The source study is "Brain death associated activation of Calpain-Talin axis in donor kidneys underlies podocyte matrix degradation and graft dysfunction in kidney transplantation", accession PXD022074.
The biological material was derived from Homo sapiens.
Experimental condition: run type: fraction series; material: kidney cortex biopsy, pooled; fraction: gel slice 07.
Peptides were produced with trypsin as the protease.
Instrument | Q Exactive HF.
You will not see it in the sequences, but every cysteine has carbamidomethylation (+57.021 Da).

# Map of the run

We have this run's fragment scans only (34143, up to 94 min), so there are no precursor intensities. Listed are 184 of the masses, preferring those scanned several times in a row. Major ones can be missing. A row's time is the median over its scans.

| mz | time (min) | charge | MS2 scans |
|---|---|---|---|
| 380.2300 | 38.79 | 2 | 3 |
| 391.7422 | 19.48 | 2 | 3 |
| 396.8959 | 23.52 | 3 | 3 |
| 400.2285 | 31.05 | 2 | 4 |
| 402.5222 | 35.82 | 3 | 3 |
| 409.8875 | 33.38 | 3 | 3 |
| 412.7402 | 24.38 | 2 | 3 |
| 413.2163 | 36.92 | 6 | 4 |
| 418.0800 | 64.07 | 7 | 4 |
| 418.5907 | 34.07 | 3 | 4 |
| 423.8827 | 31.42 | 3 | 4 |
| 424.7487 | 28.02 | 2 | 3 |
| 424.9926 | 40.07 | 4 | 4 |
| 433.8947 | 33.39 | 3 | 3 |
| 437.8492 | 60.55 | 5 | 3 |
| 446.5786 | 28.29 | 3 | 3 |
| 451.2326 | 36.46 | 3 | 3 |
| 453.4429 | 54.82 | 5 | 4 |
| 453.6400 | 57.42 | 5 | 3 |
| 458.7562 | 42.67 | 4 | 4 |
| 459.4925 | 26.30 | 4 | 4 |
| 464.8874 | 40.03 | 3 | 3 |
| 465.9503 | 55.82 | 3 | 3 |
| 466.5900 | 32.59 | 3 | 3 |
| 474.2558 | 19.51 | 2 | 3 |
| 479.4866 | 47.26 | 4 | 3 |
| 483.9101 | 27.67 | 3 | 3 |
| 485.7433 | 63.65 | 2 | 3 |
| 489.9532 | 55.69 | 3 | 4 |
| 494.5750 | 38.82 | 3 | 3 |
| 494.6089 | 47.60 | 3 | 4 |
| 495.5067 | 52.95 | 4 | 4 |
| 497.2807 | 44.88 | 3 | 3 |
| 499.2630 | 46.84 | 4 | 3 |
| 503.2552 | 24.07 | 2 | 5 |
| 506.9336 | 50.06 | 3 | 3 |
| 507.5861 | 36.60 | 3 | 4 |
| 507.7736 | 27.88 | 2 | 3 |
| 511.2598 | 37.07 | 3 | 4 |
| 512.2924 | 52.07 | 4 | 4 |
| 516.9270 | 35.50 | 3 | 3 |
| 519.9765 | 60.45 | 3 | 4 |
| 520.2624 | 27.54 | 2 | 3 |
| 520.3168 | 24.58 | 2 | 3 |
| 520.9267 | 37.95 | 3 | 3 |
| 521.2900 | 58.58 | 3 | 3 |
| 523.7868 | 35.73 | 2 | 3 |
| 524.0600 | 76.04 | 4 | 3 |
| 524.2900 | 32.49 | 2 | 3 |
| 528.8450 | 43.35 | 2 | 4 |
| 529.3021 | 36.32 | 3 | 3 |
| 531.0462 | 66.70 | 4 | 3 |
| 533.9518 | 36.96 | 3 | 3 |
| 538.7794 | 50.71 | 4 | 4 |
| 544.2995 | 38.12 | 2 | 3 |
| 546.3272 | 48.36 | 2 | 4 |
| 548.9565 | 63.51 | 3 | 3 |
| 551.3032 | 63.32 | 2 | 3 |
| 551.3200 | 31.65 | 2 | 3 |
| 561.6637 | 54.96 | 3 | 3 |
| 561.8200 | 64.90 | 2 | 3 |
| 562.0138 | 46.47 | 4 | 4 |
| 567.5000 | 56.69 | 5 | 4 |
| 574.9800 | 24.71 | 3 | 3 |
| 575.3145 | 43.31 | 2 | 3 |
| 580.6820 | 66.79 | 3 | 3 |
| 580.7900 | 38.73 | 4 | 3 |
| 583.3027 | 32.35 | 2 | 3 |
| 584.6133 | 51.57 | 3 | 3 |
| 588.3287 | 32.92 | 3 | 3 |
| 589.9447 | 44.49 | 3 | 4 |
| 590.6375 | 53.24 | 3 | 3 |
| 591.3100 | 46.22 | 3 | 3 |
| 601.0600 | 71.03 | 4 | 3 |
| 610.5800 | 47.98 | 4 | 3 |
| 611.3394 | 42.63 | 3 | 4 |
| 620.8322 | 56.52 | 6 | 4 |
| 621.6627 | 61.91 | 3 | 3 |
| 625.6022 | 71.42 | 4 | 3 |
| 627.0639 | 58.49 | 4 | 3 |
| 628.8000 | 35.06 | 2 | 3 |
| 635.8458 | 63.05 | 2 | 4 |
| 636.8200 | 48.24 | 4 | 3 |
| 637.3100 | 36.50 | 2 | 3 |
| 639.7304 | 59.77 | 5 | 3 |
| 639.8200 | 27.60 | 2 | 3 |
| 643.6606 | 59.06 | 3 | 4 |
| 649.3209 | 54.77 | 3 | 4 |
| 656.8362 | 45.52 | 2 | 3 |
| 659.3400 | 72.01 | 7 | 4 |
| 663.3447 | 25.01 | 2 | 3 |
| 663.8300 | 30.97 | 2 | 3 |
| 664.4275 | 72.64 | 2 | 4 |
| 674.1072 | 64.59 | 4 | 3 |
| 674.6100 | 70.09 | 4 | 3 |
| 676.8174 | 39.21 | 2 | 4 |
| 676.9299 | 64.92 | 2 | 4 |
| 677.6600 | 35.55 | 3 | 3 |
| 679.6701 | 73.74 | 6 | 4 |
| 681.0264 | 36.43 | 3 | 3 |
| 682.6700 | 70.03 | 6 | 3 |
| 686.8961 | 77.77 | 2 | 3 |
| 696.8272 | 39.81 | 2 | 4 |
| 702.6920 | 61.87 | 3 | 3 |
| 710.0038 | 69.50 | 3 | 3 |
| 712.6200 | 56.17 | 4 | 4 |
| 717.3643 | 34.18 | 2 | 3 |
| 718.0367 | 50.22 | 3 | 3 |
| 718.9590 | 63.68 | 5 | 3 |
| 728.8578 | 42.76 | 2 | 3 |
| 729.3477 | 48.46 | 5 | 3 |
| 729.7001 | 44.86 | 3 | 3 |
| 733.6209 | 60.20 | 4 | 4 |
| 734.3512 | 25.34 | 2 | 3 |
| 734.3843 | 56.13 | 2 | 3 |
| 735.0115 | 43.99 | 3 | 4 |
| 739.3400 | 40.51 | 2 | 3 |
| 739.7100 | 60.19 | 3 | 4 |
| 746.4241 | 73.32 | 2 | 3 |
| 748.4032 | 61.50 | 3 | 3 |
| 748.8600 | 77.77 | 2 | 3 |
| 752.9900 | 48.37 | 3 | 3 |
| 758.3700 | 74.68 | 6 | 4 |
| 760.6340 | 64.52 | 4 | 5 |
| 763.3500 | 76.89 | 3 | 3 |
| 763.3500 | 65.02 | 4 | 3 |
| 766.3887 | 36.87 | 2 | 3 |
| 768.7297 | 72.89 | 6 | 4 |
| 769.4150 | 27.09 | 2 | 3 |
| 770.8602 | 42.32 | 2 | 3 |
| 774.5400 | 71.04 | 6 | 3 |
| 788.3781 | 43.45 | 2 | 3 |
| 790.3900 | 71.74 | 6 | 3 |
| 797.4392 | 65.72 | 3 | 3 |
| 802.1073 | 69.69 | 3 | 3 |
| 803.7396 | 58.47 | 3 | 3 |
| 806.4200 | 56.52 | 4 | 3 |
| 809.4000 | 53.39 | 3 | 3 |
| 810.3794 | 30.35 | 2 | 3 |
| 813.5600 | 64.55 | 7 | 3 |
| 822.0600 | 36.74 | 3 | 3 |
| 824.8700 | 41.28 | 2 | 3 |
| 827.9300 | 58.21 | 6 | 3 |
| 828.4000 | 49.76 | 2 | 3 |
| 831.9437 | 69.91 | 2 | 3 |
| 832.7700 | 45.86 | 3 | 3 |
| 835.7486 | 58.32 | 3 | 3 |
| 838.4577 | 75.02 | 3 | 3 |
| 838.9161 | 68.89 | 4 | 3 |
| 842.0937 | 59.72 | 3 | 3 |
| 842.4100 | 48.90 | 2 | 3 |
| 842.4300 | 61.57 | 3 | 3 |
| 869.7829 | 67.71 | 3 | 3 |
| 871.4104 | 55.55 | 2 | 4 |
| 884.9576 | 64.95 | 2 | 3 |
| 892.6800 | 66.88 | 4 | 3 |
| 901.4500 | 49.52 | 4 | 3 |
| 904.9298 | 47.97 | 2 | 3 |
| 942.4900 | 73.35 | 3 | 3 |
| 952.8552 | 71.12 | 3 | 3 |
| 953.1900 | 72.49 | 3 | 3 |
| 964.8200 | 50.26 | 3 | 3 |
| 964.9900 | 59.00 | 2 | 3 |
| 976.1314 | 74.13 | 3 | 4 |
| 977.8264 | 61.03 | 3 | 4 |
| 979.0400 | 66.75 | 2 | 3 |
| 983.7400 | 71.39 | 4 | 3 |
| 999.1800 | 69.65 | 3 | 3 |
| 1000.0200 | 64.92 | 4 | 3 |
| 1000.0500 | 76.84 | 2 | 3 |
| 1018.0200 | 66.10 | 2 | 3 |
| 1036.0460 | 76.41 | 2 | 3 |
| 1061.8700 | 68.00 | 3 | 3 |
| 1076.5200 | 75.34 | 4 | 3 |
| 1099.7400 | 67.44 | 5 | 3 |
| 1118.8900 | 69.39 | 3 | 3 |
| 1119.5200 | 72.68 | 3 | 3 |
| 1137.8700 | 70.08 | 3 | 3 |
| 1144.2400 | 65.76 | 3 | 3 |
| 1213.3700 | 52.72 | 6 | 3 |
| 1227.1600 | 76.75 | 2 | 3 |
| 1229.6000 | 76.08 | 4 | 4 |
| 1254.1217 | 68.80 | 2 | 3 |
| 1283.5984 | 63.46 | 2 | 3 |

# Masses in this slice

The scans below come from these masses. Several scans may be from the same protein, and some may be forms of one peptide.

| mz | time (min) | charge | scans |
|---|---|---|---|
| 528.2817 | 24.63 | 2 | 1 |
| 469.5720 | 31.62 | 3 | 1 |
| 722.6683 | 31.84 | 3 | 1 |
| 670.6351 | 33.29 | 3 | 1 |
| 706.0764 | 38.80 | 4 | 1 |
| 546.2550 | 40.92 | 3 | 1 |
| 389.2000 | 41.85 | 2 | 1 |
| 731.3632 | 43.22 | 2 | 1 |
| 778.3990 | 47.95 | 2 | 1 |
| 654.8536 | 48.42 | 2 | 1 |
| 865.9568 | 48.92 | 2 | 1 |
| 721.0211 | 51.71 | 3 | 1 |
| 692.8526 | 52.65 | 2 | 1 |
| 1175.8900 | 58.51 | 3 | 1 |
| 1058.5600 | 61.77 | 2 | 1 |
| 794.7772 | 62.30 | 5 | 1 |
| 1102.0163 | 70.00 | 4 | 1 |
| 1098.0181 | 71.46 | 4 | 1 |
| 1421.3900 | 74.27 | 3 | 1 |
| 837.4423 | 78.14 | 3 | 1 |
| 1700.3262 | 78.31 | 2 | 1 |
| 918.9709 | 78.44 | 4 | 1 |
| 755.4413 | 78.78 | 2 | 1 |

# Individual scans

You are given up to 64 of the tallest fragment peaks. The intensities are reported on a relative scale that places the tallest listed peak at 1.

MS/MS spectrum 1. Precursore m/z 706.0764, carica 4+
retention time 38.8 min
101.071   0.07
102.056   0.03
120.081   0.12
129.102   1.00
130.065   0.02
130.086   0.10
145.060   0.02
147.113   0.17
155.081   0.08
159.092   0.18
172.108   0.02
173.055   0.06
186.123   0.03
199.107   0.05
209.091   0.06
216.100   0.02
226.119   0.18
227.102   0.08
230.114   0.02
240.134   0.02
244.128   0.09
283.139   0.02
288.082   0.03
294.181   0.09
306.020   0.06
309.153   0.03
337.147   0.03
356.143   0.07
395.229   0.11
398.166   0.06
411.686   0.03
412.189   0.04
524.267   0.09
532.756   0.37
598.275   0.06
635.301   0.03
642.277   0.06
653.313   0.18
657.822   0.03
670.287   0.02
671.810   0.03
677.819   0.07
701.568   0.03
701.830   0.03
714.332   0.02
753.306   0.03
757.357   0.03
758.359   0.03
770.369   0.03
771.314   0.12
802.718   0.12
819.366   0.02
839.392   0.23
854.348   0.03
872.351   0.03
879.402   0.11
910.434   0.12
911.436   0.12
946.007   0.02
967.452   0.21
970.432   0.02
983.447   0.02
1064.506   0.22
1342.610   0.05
Ion assignments: 147.11 y1; 294.18 y2; 395.23 y3; 524.27 y4; 653.31 y5; 839.39 y6; 910.43 y7; 967.45 y8; 1064.51 y9; 532.76 y9^2; 911.44 y16^2; 802.72 y21^3; 173.06 b2; 288.08 b3; 642.28 b6; 771.31 b7; 757.36 b14^2; 879.40 b16^2; 129.10 y1-18; 130.09 y1-17; 635.30 y5-18; 411.69 y6-17^2; 398.17 b4-18; 753.31 b7-18; 854.35 b8-18; 983.45 b19-17^2; 145.06 a2; 701.57 parent-18^4; 155.08 internal PG; 186.12 internal GK; 199.11 internal PE-28; 209.09 internal PE-18; 226.12 internal PGA; 227.10 internal PE; 230.11 internal TQ; 244.13 internal DK; 356.14 internal PEE; 670.29 internal PGAWEE; 101.07 immonium Q; 102.06 immonium E; 120.08 immonium F; 159.09 immonium W; 412.19 y6-17^2+i
Top candidate: DGDKPEETQGKAEKDEPGAWEETFK (0.99)

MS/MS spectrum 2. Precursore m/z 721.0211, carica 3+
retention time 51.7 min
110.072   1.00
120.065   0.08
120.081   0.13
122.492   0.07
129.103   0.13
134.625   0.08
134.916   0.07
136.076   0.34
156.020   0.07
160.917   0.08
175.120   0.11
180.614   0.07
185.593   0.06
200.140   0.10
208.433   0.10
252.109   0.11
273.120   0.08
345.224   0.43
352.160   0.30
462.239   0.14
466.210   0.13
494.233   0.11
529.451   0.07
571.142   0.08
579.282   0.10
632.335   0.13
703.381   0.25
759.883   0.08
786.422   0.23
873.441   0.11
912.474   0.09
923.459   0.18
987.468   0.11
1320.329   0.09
Ion assignments: 175.12 y1; 345.22 y3; 632.34 y6; 703.38 y7; 987.47 y9; 494.23 y9^2; 352.16 b3; 466.21 b4; 579.28 b5; 912.47 b8; 462.24 y9-64^2; 252.11 internal HN; 110.07 immonium H; 136.08 immonium Y
Top candidate: DVHNIYGLYVHM(ox)ATADGLR (0.99)

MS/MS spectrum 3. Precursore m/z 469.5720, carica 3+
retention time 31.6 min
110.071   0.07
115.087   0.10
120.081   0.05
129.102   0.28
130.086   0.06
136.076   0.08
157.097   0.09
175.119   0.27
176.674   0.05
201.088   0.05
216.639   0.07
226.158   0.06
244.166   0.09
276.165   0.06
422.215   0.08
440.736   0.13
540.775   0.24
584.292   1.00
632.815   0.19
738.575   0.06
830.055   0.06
Ion assignments: 175.12 y1; 276.17 y2; 216.64 y3^2; 440.74 y7^2; 540.78 y9^2; 584.29 y10^2; 632.82 y11^2; 422.22 y11^3; 115.09 a2; 201.09 internal AE; 120.08 immonium F
Top candidate: AAPSAEFSVDRTR (0.99)

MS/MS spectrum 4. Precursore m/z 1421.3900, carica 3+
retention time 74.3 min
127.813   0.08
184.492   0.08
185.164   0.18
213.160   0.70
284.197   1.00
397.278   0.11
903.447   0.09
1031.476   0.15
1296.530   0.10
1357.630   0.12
Ion assignments: 903.45 y8; 1357.63 y11; 213.16 b2; 284.20 b3; 397.28 b4; 185.16 a2
Top candidate: VIALPGSPAYAQNHGVYLTDPQGLVLDIYYQGTEAEIQR at M+2 (0.35); else VIALPGSPAYAQN(deam)HGVYLTDPQGLVLDIYYQGTEAEIQR at M+1 (0.15); else something unlisted (0.50)

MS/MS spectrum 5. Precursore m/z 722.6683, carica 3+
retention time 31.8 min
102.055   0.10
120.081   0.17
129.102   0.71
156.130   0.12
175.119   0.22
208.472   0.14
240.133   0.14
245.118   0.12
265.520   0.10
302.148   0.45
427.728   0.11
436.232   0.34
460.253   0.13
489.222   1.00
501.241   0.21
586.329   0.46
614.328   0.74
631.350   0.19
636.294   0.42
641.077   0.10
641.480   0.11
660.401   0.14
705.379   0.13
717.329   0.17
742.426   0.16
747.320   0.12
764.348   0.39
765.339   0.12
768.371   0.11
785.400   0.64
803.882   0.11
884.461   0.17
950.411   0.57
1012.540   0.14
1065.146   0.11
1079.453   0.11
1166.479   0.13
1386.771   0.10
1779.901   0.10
Ion assignments: 175.12 y1; 489.22 y4; 245.12 y4^2; 636.29 y5; 764.35 y6; 950.41 y8; 1079.45 y9; 1166.48 y10; 501.24 b4; 614.33 b5; 742.43 b6; 436.23 b7^2; 747.32 y6-17; 427.73 b7-17^2; 586.33 a5; 302.15 internal FPG; 102.06 immonium E; 120.08 immonium F
Top candidate: RSEQLKEESEGEQFPGCR (0.99)

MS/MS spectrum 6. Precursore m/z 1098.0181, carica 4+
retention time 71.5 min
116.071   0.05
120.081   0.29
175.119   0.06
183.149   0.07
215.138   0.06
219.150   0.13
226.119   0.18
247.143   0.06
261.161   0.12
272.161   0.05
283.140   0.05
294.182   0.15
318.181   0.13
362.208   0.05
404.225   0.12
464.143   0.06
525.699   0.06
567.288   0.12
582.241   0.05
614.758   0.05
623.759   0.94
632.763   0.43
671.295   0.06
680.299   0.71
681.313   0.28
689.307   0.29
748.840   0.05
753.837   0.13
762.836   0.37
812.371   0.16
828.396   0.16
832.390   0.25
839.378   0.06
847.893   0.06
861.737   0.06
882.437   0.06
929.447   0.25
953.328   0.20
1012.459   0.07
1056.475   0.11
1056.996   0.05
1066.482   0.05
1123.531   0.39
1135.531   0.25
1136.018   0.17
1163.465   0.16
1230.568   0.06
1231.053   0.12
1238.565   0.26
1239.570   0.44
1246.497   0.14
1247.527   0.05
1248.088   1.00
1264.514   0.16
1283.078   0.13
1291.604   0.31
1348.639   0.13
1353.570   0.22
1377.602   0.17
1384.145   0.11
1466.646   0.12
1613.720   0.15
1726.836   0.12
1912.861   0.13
Ion assignments: 175.12 y1; 404.23 y3; 567.29 y4; 828.40 y6; 929.45 y7; 1123.53 y9; 1238.57 y10; 1353.57 y11; 1466.65 y12; 1613.72 y13; 1726.84 y14; 1912.86 y16; 1056.48 y18^2; 1135.53 y20^2; 1248.09 y22^2; 832.39 y22^3; 1291.60 y23^2; 464.14 b4; 953.33 b8; 525.70 b9^2; 1163.47 b10; 582.24 b10^2; 1264.51 b11; 632.76 b11^2; 1377.60 b12; 689.31 b12^2; 762.84 b13^2; 812.37 b14^2; 847.89 b15^2; 1012.46 y17-17^2; 1239.57 y22-17^2; 1283.08 y23-17^2; 1246.50 b11-18; 623.76 b11-18^2; 680.30 b12-18^2; 753.84 b13-18^2; 839.38 b15-17^2; 1230.57 b23-17^2; 215.14 internal IT; 219.15 internal FV-28; 226.12 internal PQ; 247.14 internal FV; 261.16 internal LF; 272.16 internal ALS; 283.14 internal PQG; 318.18 internal FVA; 362.21 internal TLF; 120.08 immonium F
Top candidate: SSECMKDDPITLFVALSPQGTAQGELFLDDGHTFNYQTR (0.99)

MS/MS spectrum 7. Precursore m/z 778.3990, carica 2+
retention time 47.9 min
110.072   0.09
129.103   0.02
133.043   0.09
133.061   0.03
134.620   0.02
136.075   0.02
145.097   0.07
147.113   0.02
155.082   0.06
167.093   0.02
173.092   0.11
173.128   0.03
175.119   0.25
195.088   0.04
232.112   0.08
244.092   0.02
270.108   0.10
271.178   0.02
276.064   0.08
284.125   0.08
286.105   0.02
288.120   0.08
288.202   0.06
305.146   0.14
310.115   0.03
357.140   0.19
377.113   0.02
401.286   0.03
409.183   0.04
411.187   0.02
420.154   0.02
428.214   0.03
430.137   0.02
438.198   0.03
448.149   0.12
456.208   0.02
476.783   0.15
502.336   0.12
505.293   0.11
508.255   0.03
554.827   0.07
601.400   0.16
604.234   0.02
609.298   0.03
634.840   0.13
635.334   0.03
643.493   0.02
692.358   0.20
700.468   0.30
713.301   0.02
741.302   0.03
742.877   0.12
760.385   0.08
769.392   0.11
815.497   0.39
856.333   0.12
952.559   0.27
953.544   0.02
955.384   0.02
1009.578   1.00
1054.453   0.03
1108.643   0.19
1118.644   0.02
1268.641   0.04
Ion assignments: 175.12 y1; 288.20 y2; 401.29 y3; 502.34 y4; 601.40 y5; 700.47 y6; 815.50 y7; 952.56 y8; 476.78 y8^2; 1009.58 y9; 505.29 y9^2; 1108.64 y10; 554.83 y10^2; 634.84 y11^2; 692.36 y12^2; 742.88 y13^2; 173.09 b2; 288.12 b3; 448.15 b4; 604.23 b6; 741.30 b7; 856.33 b8; 955.38 b9; 1054.45 b10; 271.18 y2-17; 155.08 b2-18; 270.11 b3-18; 430.14 b4-18; 145.10 a2; 420.15 a4; 713.30 a7; 769.39 parent-18^2; 167.09 internal GH-28; 195.09 internal GH; 276.06 internal DC; 310.12 internal GHD; 377.11 internal TDC; 409.18 internal VGHD; 110.07 immonium H; 133.04 immonium C(cam)
Top candidate: ATDCVGHDVVTLLR (0.99)

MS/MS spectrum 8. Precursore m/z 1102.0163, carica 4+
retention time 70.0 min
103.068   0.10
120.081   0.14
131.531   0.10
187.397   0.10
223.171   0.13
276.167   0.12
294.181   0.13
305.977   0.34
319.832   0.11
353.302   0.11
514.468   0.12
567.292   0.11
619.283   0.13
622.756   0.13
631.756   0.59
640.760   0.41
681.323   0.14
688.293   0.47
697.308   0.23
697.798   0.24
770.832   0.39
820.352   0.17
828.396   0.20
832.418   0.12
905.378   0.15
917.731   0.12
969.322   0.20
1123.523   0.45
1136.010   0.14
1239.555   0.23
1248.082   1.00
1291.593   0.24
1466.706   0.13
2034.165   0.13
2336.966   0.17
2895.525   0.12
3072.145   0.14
Against scan 6, this peptide measures about 15.99 Da heavier. Shared peaks include that scan's y4, y6, y9, y22^2 and y23^2. Shifted by that mass, divided by the ion's charge: that scan's b8 to 969.32, b11^2 to 640.76, b12^2 to 697.31, b13^2 to 770.83.
Ion assignments: 276.17 y2; 567.29 y4; 681.32 y5; 828.40 y6; 1123.52 y9; 619.28 y15^3; 1248.08 y22^2; 1291.59 y23^2; 969.32 b8; 640.76 b11^2; 697.31 b12^2; 770.83 b13^2; 1239.56 y22-17^2; 631.76 b11-18^2; 688.29 b12-18^2; 120.08 immonium F
Top candidate: SSECM(ox)KDDPITLFVALSPQGTAQGELFLDDGHTFNYQTR (0.90)

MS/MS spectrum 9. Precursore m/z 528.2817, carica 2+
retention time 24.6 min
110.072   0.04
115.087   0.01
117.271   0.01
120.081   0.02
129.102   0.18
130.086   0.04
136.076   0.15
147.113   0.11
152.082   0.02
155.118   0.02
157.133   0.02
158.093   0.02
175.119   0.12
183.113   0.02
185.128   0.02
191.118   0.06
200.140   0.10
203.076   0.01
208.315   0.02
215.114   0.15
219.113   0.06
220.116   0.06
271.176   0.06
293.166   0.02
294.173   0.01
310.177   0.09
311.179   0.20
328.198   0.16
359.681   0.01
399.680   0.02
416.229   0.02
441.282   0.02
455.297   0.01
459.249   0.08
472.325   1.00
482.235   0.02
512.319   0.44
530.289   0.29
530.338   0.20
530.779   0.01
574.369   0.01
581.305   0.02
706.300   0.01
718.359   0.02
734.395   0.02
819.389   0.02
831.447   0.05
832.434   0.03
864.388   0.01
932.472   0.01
Ion assignments: nothing assigned
Top candidate: none found

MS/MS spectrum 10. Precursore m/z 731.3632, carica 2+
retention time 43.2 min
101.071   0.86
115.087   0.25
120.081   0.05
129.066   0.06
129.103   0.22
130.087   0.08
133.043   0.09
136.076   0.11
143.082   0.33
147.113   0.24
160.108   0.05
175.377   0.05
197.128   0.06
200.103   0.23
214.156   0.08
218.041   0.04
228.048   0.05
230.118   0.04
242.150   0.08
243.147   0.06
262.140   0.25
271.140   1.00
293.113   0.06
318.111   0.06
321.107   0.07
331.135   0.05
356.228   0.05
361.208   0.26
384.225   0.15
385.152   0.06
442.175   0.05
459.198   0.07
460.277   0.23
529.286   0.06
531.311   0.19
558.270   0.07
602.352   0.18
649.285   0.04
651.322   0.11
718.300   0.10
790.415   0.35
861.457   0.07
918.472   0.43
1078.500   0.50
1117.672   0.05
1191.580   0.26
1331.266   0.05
Ion assignments: 147.11 y1; 262.14 y2; 361.21 y3; 460.28 y4; 531.31 y5; 602.35 y6; 790.42 y8; 861.46 y9; 918.47 y10; 1078.50 y11; 1191.58 y12; 143.08 b2; 271.14 b3; 384.23 b4; 129.10 y1-18; 130.09 y1-17; 651.32 y13-18^2; 115.09 a2; 243.15 a3; 356.23 a4; 129.07 internal GA; 200.10 internal AQ; 214.16 internal QL-28; 242.15 internal QL; 101.07 immonium Q; 133.04 immonium C(cam)
Top candidate: AAQLCGAGMAAVVDK (0.99)

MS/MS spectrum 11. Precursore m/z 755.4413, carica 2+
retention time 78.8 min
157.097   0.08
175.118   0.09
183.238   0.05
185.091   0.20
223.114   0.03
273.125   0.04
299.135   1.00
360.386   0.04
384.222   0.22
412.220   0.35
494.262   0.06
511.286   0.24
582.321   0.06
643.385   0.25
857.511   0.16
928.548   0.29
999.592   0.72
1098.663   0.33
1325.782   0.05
Ion assignments: 175.12 y1; 643.39 y6; 857.51 y8; 928.55 y9; 999.59 y10; 1098.66 y11; 1325.78 y13; 185.09 b2; 299.14 b3; 412.22 b4; 511.29 b5; 582.32 b6; 494.26 b5-17; 157.10 a2; 384.22 a4
Top candidate: (+26)-SANLVAATLGAILNR (0.85); else something unlisted (0.15)

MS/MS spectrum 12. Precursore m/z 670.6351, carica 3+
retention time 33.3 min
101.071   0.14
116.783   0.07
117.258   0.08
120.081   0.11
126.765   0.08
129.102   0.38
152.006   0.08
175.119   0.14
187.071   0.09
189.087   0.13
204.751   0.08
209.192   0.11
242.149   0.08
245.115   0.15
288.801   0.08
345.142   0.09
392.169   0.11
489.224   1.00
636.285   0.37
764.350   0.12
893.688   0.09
Relative to scan 5, this peptide measures about 156.10 Da lighter. Recurring here: that scan's y1, y4, y4^2, y5 and y6. Shifted by that mass: that scan's b4 to 345.14 (b3 here).
Ion assignments: 175.12 y1; 392.17 y3; 489.22 y4; 245.12 y4^2; 636.29 y5; 764.35 y6; 345.14 b3; 189.09 a2; 187.07 internal EG; 242.15 internal QL; 101.07 immonium Q; 120.08 immonium F
Top candidate: SEQLKEESEGEQFPGCR (0.90)

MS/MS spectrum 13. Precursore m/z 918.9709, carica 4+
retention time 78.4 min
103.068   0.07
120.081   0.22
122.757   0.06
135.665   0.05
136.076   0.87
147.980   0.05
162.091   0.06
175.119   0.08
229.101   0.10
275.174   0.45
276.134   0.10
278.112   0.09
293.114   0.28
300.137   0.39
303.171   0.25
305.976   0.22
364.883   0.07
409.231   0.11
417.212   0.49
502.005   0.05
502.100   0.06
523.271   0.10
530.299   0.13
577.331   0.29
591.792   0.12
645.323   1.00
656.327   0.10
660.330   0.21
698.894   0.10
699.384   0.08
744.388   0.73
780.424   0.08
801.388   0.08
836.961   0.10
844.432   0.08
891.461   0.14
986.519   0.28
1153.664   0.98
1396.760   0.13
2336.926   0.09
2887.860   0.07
Ion assignments: 175.12 y1; 409.23 y3; 523.27 y4; 660.33 y5; 1153.66 y10; 577.33 y10^2; 1396.76 y13; 698.89 y13^2; 780.42 y14^2; 836.96 y15^2; 986.52 y18^2; 303.17 b2; 417.21 b3; 530.30 b4; 645.32 b5; 744.39 b6; 891.46 b7; 275.17 a2; 229.10 internal PM; 276.13 internal FQ; 278.11 internal YN; 293.11 internal YE; 300.14 internal PMA; 120.08 immonium F; 136.08 immonium Y
Top candidate: (+26)-LYNLDVFQYELYNPMALYGSVPVLLAHNPHR (0.90)

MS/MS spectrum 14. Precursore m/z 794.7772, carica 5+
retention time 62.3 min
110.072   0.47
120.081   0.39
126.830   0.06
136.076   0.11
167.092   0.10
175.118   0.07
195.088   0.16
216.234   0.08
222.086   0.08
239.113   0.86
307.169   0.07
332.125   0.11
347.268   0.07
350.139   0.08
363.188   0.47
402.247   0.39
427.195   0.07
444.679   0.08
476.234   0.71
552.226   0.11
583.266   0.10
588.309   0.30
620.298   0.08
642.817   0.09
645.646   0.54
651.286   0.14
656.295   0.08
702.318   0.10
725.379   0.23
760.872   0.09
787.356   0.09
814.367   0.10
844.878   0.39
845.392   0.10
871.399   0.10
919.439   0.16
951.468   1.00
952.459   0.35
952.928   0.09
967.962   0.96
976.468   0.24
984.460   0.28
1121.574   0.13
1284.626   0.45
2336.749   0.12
Ion assignments: 175.12 y1; 402.25 y3; 588.31 y5; 725.38 y6; 363.19 y6^2; 951.47 y8; 476.23 y8^2; 1121.57 y10; 1284.63 y11; 642.82 y11^2; 760.87 y13^2; 919.44 y16^2; 967.96 y17^2; 645.65 y17^3; 239.11 b2; 656.30 b6; 702.32 b13^2; 787.36 b15^2; 844.88 b16^2; 952.93 b18-18^2; 332.13 internal PM(ox)S; 552.23 internal PGMEH; 651.29 internal PGMEHV; 110.07 immonium H; 120.08 immonium F; 136.08 immonium Y
Top candidate: THSDSKPYGPM(ox)SVGLDFSLPGMEHVYGIPEHADNLR (0.90)

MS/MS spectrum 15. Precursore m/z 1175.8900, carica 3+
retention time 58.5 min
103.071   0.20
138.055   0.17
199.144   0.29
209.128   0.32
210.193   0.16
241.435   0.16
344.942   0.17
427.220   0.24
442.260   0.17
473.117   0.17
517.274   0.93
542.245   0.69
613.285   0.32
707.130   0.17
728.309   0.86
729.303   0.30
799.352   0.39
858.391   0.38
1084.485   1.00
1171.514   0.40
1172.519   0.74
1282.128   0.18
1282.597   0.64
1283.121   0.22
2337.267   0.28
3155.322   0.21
Ion assignments: nothing assigned
Top candidate: unidentified

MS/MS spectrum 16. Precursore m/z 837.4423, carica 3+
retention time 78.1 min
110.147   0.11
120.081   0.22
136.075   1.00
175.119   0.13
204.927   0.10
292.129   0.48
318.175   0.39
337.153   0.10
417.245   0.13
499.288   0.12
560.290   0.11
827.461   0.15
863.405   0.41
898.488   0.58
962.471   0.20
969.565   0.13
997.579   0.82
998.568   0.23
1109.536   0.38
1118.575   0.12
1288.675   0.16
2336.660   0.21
Ion assignments: 318.18 y3; 417.25 y4; 863.41 y8; 962.47 y9; 1109.54 y10; 827.46 b7; 898.49 b8; 997.58 b9; 499.29 b9^2; 1288.68 b11; 969.57 a9; 292.13 internal YQ; 120.08 immonium F; 136.08 immonium Y
Top candidate: TLDREVIAVYQLFVETTDVNGK (0.90)

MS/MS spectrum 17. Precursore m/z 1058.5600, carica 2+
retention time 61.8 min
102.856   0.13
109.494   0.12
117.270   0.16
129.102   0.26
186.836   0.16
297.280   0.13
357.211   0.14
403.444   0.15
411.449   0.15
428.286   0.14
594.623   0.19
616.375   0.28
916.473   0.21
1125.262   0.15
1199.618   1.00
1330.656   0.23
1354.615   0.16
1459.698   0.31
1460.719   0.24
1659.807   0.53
Ion assignments: nothing assigned
Top candidate: not identified

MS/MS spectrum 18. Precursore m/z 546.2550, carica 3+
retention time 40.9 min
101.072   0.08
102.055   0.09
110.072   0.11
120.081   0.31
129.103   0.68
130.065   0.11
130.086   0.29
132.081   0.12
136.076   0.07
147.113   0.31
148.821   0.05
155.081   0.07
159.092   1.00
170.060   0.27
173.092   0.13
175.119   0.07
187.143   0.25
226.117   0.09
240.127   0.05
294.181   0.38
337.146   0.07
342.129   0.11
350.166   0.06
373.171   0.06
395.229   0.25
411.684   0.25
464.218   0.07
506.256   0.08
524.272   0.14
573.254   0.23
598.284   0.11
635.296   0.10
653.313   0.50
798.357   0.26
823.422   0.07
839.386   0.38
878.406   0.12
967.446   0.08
Against scan 1, this peptide measures about 1184.53 Da lighter. Shared peaks include scan 1's y1, y2, y3, y4, y5, y6 and y8.
Ion assignments: 147.11 y1; 294.18 y2; 395.23 y3; 524.27 y4; 653.31 y5; 839.39 y6; 967.45 y8; 573.25 b5; 798.36 b8; 129.10 y1-18; 130.09 y1-17; 506.26 y4-18; 635.30 y5-18; 411.68 y6-17^2; 173.09 a2; 155.08 internal PG; 226.12 internal PGA; 342.13 internal DEP; 373.17 internal EKD; 102.06 immonium E; 120.08 immonium F; 159.09 immonium W
Top candidate: AEKDEPGAWEETFK (0.99)

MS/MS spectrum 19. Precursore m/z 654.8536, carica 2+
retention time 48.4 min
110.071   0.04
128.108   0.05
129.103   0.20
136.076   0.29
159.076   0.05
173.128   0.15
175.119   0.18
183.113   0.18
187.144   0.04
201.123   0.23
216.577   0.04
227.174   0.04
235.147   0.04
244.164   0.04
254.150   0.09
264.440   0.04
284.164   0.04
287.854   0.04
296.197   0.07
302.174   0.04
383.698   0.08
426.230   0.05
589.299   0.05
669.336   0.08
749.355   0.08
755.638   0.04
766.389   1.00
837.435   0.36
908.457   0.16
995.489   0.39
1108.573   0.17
Ion assignments: 175.12 y1; 669.34 y5; 766.39 y6; 383.70 y6^2; 908.46 y8; 995.49 y9; 1108.57 y10; 201.12 b2; 749.36 y6-17; 183.11 b2-18; 296.20 b3-18; 173.13 a2; 159.08 internal SA; 302.17 internal TLS; 136.08 immonium Y
Top candidate: VTLSAAPPSYFR (0.99)

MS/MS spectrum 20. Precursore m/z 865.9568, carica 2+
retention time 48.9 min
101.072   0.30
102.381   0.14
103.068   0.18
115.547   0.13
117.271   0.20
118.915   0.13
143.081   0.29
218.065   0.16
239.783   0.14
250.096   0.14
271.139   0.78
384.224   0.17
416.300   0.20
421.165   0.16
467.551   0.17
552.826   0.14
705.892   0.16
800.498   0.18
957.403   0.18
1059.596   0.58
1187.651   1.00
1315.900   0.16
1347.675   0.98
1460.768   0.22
Against scan 10, this peptide measures about 269.19 Da heavier. Recurring here: scan 10's b2, b3 and b4. Moved by the same mass: scan 10's y1 to 416.30 (y3 here), y5 to 800.50 (y7 here), y8 to 1059.60 (y10 here), y10 to 1187.65 (y12 here), y11 to 1347.68 (y13 here).
Ion assignments: 416.30 y3; 800.50 y7; 1059.60 y10; 1187.65 y12; 1347.68 y13; 1460.77 y14; 143.08 b2; 271.14 b3; 384.22 b4; 101.07 immonium Q
Top candidate: AAQLCGAGMAAVVDKIR (0.90)

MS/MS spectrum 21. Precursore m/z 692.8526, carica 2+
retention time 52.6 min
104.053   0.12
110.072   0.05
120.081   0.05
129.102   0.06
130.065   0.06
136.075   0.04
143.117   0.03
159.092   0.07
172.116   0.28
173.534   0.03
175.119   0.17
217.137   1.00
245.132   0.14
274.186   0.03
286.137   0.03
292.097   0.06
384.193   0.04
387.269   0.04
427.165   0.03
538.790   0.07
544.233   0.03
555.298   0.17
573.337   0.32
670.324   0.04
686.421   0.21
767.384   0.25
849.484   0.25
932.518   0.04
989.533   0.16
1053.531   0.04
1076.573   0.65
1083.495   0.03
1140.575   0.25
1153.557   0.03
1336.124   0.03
Ion assignments: 175.12 y1; 274.19 y2; 387.27 y3; 573.34 y5; 686.42 y6; 849.48 y7; 1053.53 y9; 1140.58 y10; 245.13 b2; 932.52 y8-64; 1076.57 y10-64; 217.14 a2; 292.10 internal SGM(ox); 104.05 immonium M; 136.08 immonium Y
Top candidate: MISGM(ox)YLGEIVR (0.99)

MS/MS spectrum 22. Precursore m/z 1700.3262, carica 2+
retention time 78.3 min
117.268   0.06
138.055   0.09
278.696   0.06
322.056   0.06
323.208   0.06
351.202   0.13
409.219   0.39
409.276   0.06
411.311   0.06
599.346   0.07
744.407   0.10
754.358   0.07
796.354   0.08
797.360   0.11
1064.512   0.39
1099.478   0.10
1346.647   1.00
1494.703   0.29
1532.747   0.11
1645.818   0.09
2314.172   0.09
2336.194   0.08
Ion assignments: 409.22 y3; 797.36 y6; 1064.51 y9; 1346.65 y12; 1532.75 y14; 1645.82 y15; 744.41 b9-18; 351.20 internal PPGV
Top candidate: LGPGSPPGVWVCSTDMLLSVPANPGISWDSFR (0.60); else something unlisted (0.40)

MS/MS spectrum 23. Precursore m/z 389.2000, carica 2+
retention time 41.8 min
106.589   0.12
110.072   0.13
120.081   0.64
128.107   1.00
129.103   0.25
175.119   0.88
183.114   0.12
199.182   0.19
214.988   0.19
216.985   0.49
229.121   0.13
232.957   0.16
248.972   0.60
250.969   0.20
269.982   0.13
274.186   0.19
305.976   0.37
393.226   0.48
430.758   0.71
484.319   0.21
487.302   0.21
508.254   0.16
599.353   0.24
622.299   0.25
Ion assignments: nothing assigned
Top candidate: no peptide assigned

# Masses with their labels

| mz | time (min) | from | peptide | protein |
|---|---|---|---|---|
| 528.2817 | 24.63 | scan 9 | no label | - |
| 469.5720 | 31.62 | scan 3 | AAPSAEFSVDRTR | SPON1 |
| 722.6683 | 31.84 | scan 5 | RSEQLKEESEGEQFPGCR | SPON1 |
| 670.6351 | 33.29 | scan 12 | SEQLKEESEGEQFPGCR | SPON1 |
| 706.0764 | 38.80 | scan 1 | DGDKPEETQGKAEKDEPGAWEETFK | GANAB |
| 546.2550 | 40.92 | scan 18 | AEKDEPGAWEETFK | GANAB |
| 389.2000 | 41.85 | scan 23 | no label | - |
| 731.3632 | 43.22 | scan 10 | AAQLCGAGMAAVVDK | HK1 |
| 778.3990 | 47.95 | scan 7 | ATDCVGHDVVTLLR | HK1 |
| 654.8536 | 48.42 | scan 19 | VTLSAAPPSYFR | SPON1 |
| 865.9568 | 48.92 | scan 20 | AAQLCGAGMAAVVDKIR | HK1 |
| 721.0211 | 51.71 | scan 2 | DVHNIYGLYVHM(ox)ATADGLR | GANAB |
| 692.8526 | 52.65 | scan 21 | MISGM(ox)YLGEIVR | HK1 (or a close relative) |
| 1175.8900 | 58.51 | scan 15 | no label | - |
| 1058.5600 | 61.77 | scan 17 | no label | - |
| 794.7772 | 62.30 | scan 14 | THSDSKPYGPM(ox)SVGLDFSLPGMEHVYGIPEHADNLR | GANAB |
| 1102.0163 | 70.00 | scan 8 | SSECM(ox)KDDPITLFVALSPQGTAQGELFLDDGHTFNYQTR | GANAB |
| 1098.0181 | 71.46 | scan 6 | SSECMKDDPITLFVALSPQGTAQGELFLDDGHTFNYQTR | GANAB |
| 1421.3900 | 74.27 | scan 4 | VIALPGSPAYAQNHGVYLTDPQGLVLDIYYQGTEAEIQR at M+2 (only a guess) | FCSK, if the peptide is right |
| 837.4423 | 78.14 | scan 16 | TLDREVIAVYQLFVETTDVNGK | CDH13 |
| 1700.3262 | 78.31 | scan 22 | LGPGSPPGVWVCSTDMLLSVPANPGISWDSFR (uncertain) | FCSK, if the peptide is right |
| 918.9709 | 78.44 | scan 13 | (+26)-LYNLDVFQYELYNPMALYGSVPVLLAHNPHR | GANAB |
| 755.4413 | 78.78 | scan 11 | (+26)-SANLVAATLGAILNR | HK1 |

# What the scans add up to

- Scans 1, 2, 6, 8, 13, 14 and 18: 6 peptides of Neutral alpha-glucosidase AB (GANAB, Q14697). These scans cover residues 207-267, 279-309, 570-588 and 819-857 of its 944 residues.
- Scans 3, 5, 12 and 19: 4 peptides of Spondin-1 (SPON1, Q9HCB6). These scans cover residues 80-91, 299-311 and 739-756 of its 807 residues.
- Scans 7, 10, 11, 20 and 21: 5 peptides of Hexokinase-1 (HK1, P19367). These scans cover residues 382-396, 625-638, 744-755 and 830-846 of its 917 residues. 1 of the peptides could also come from a close relative.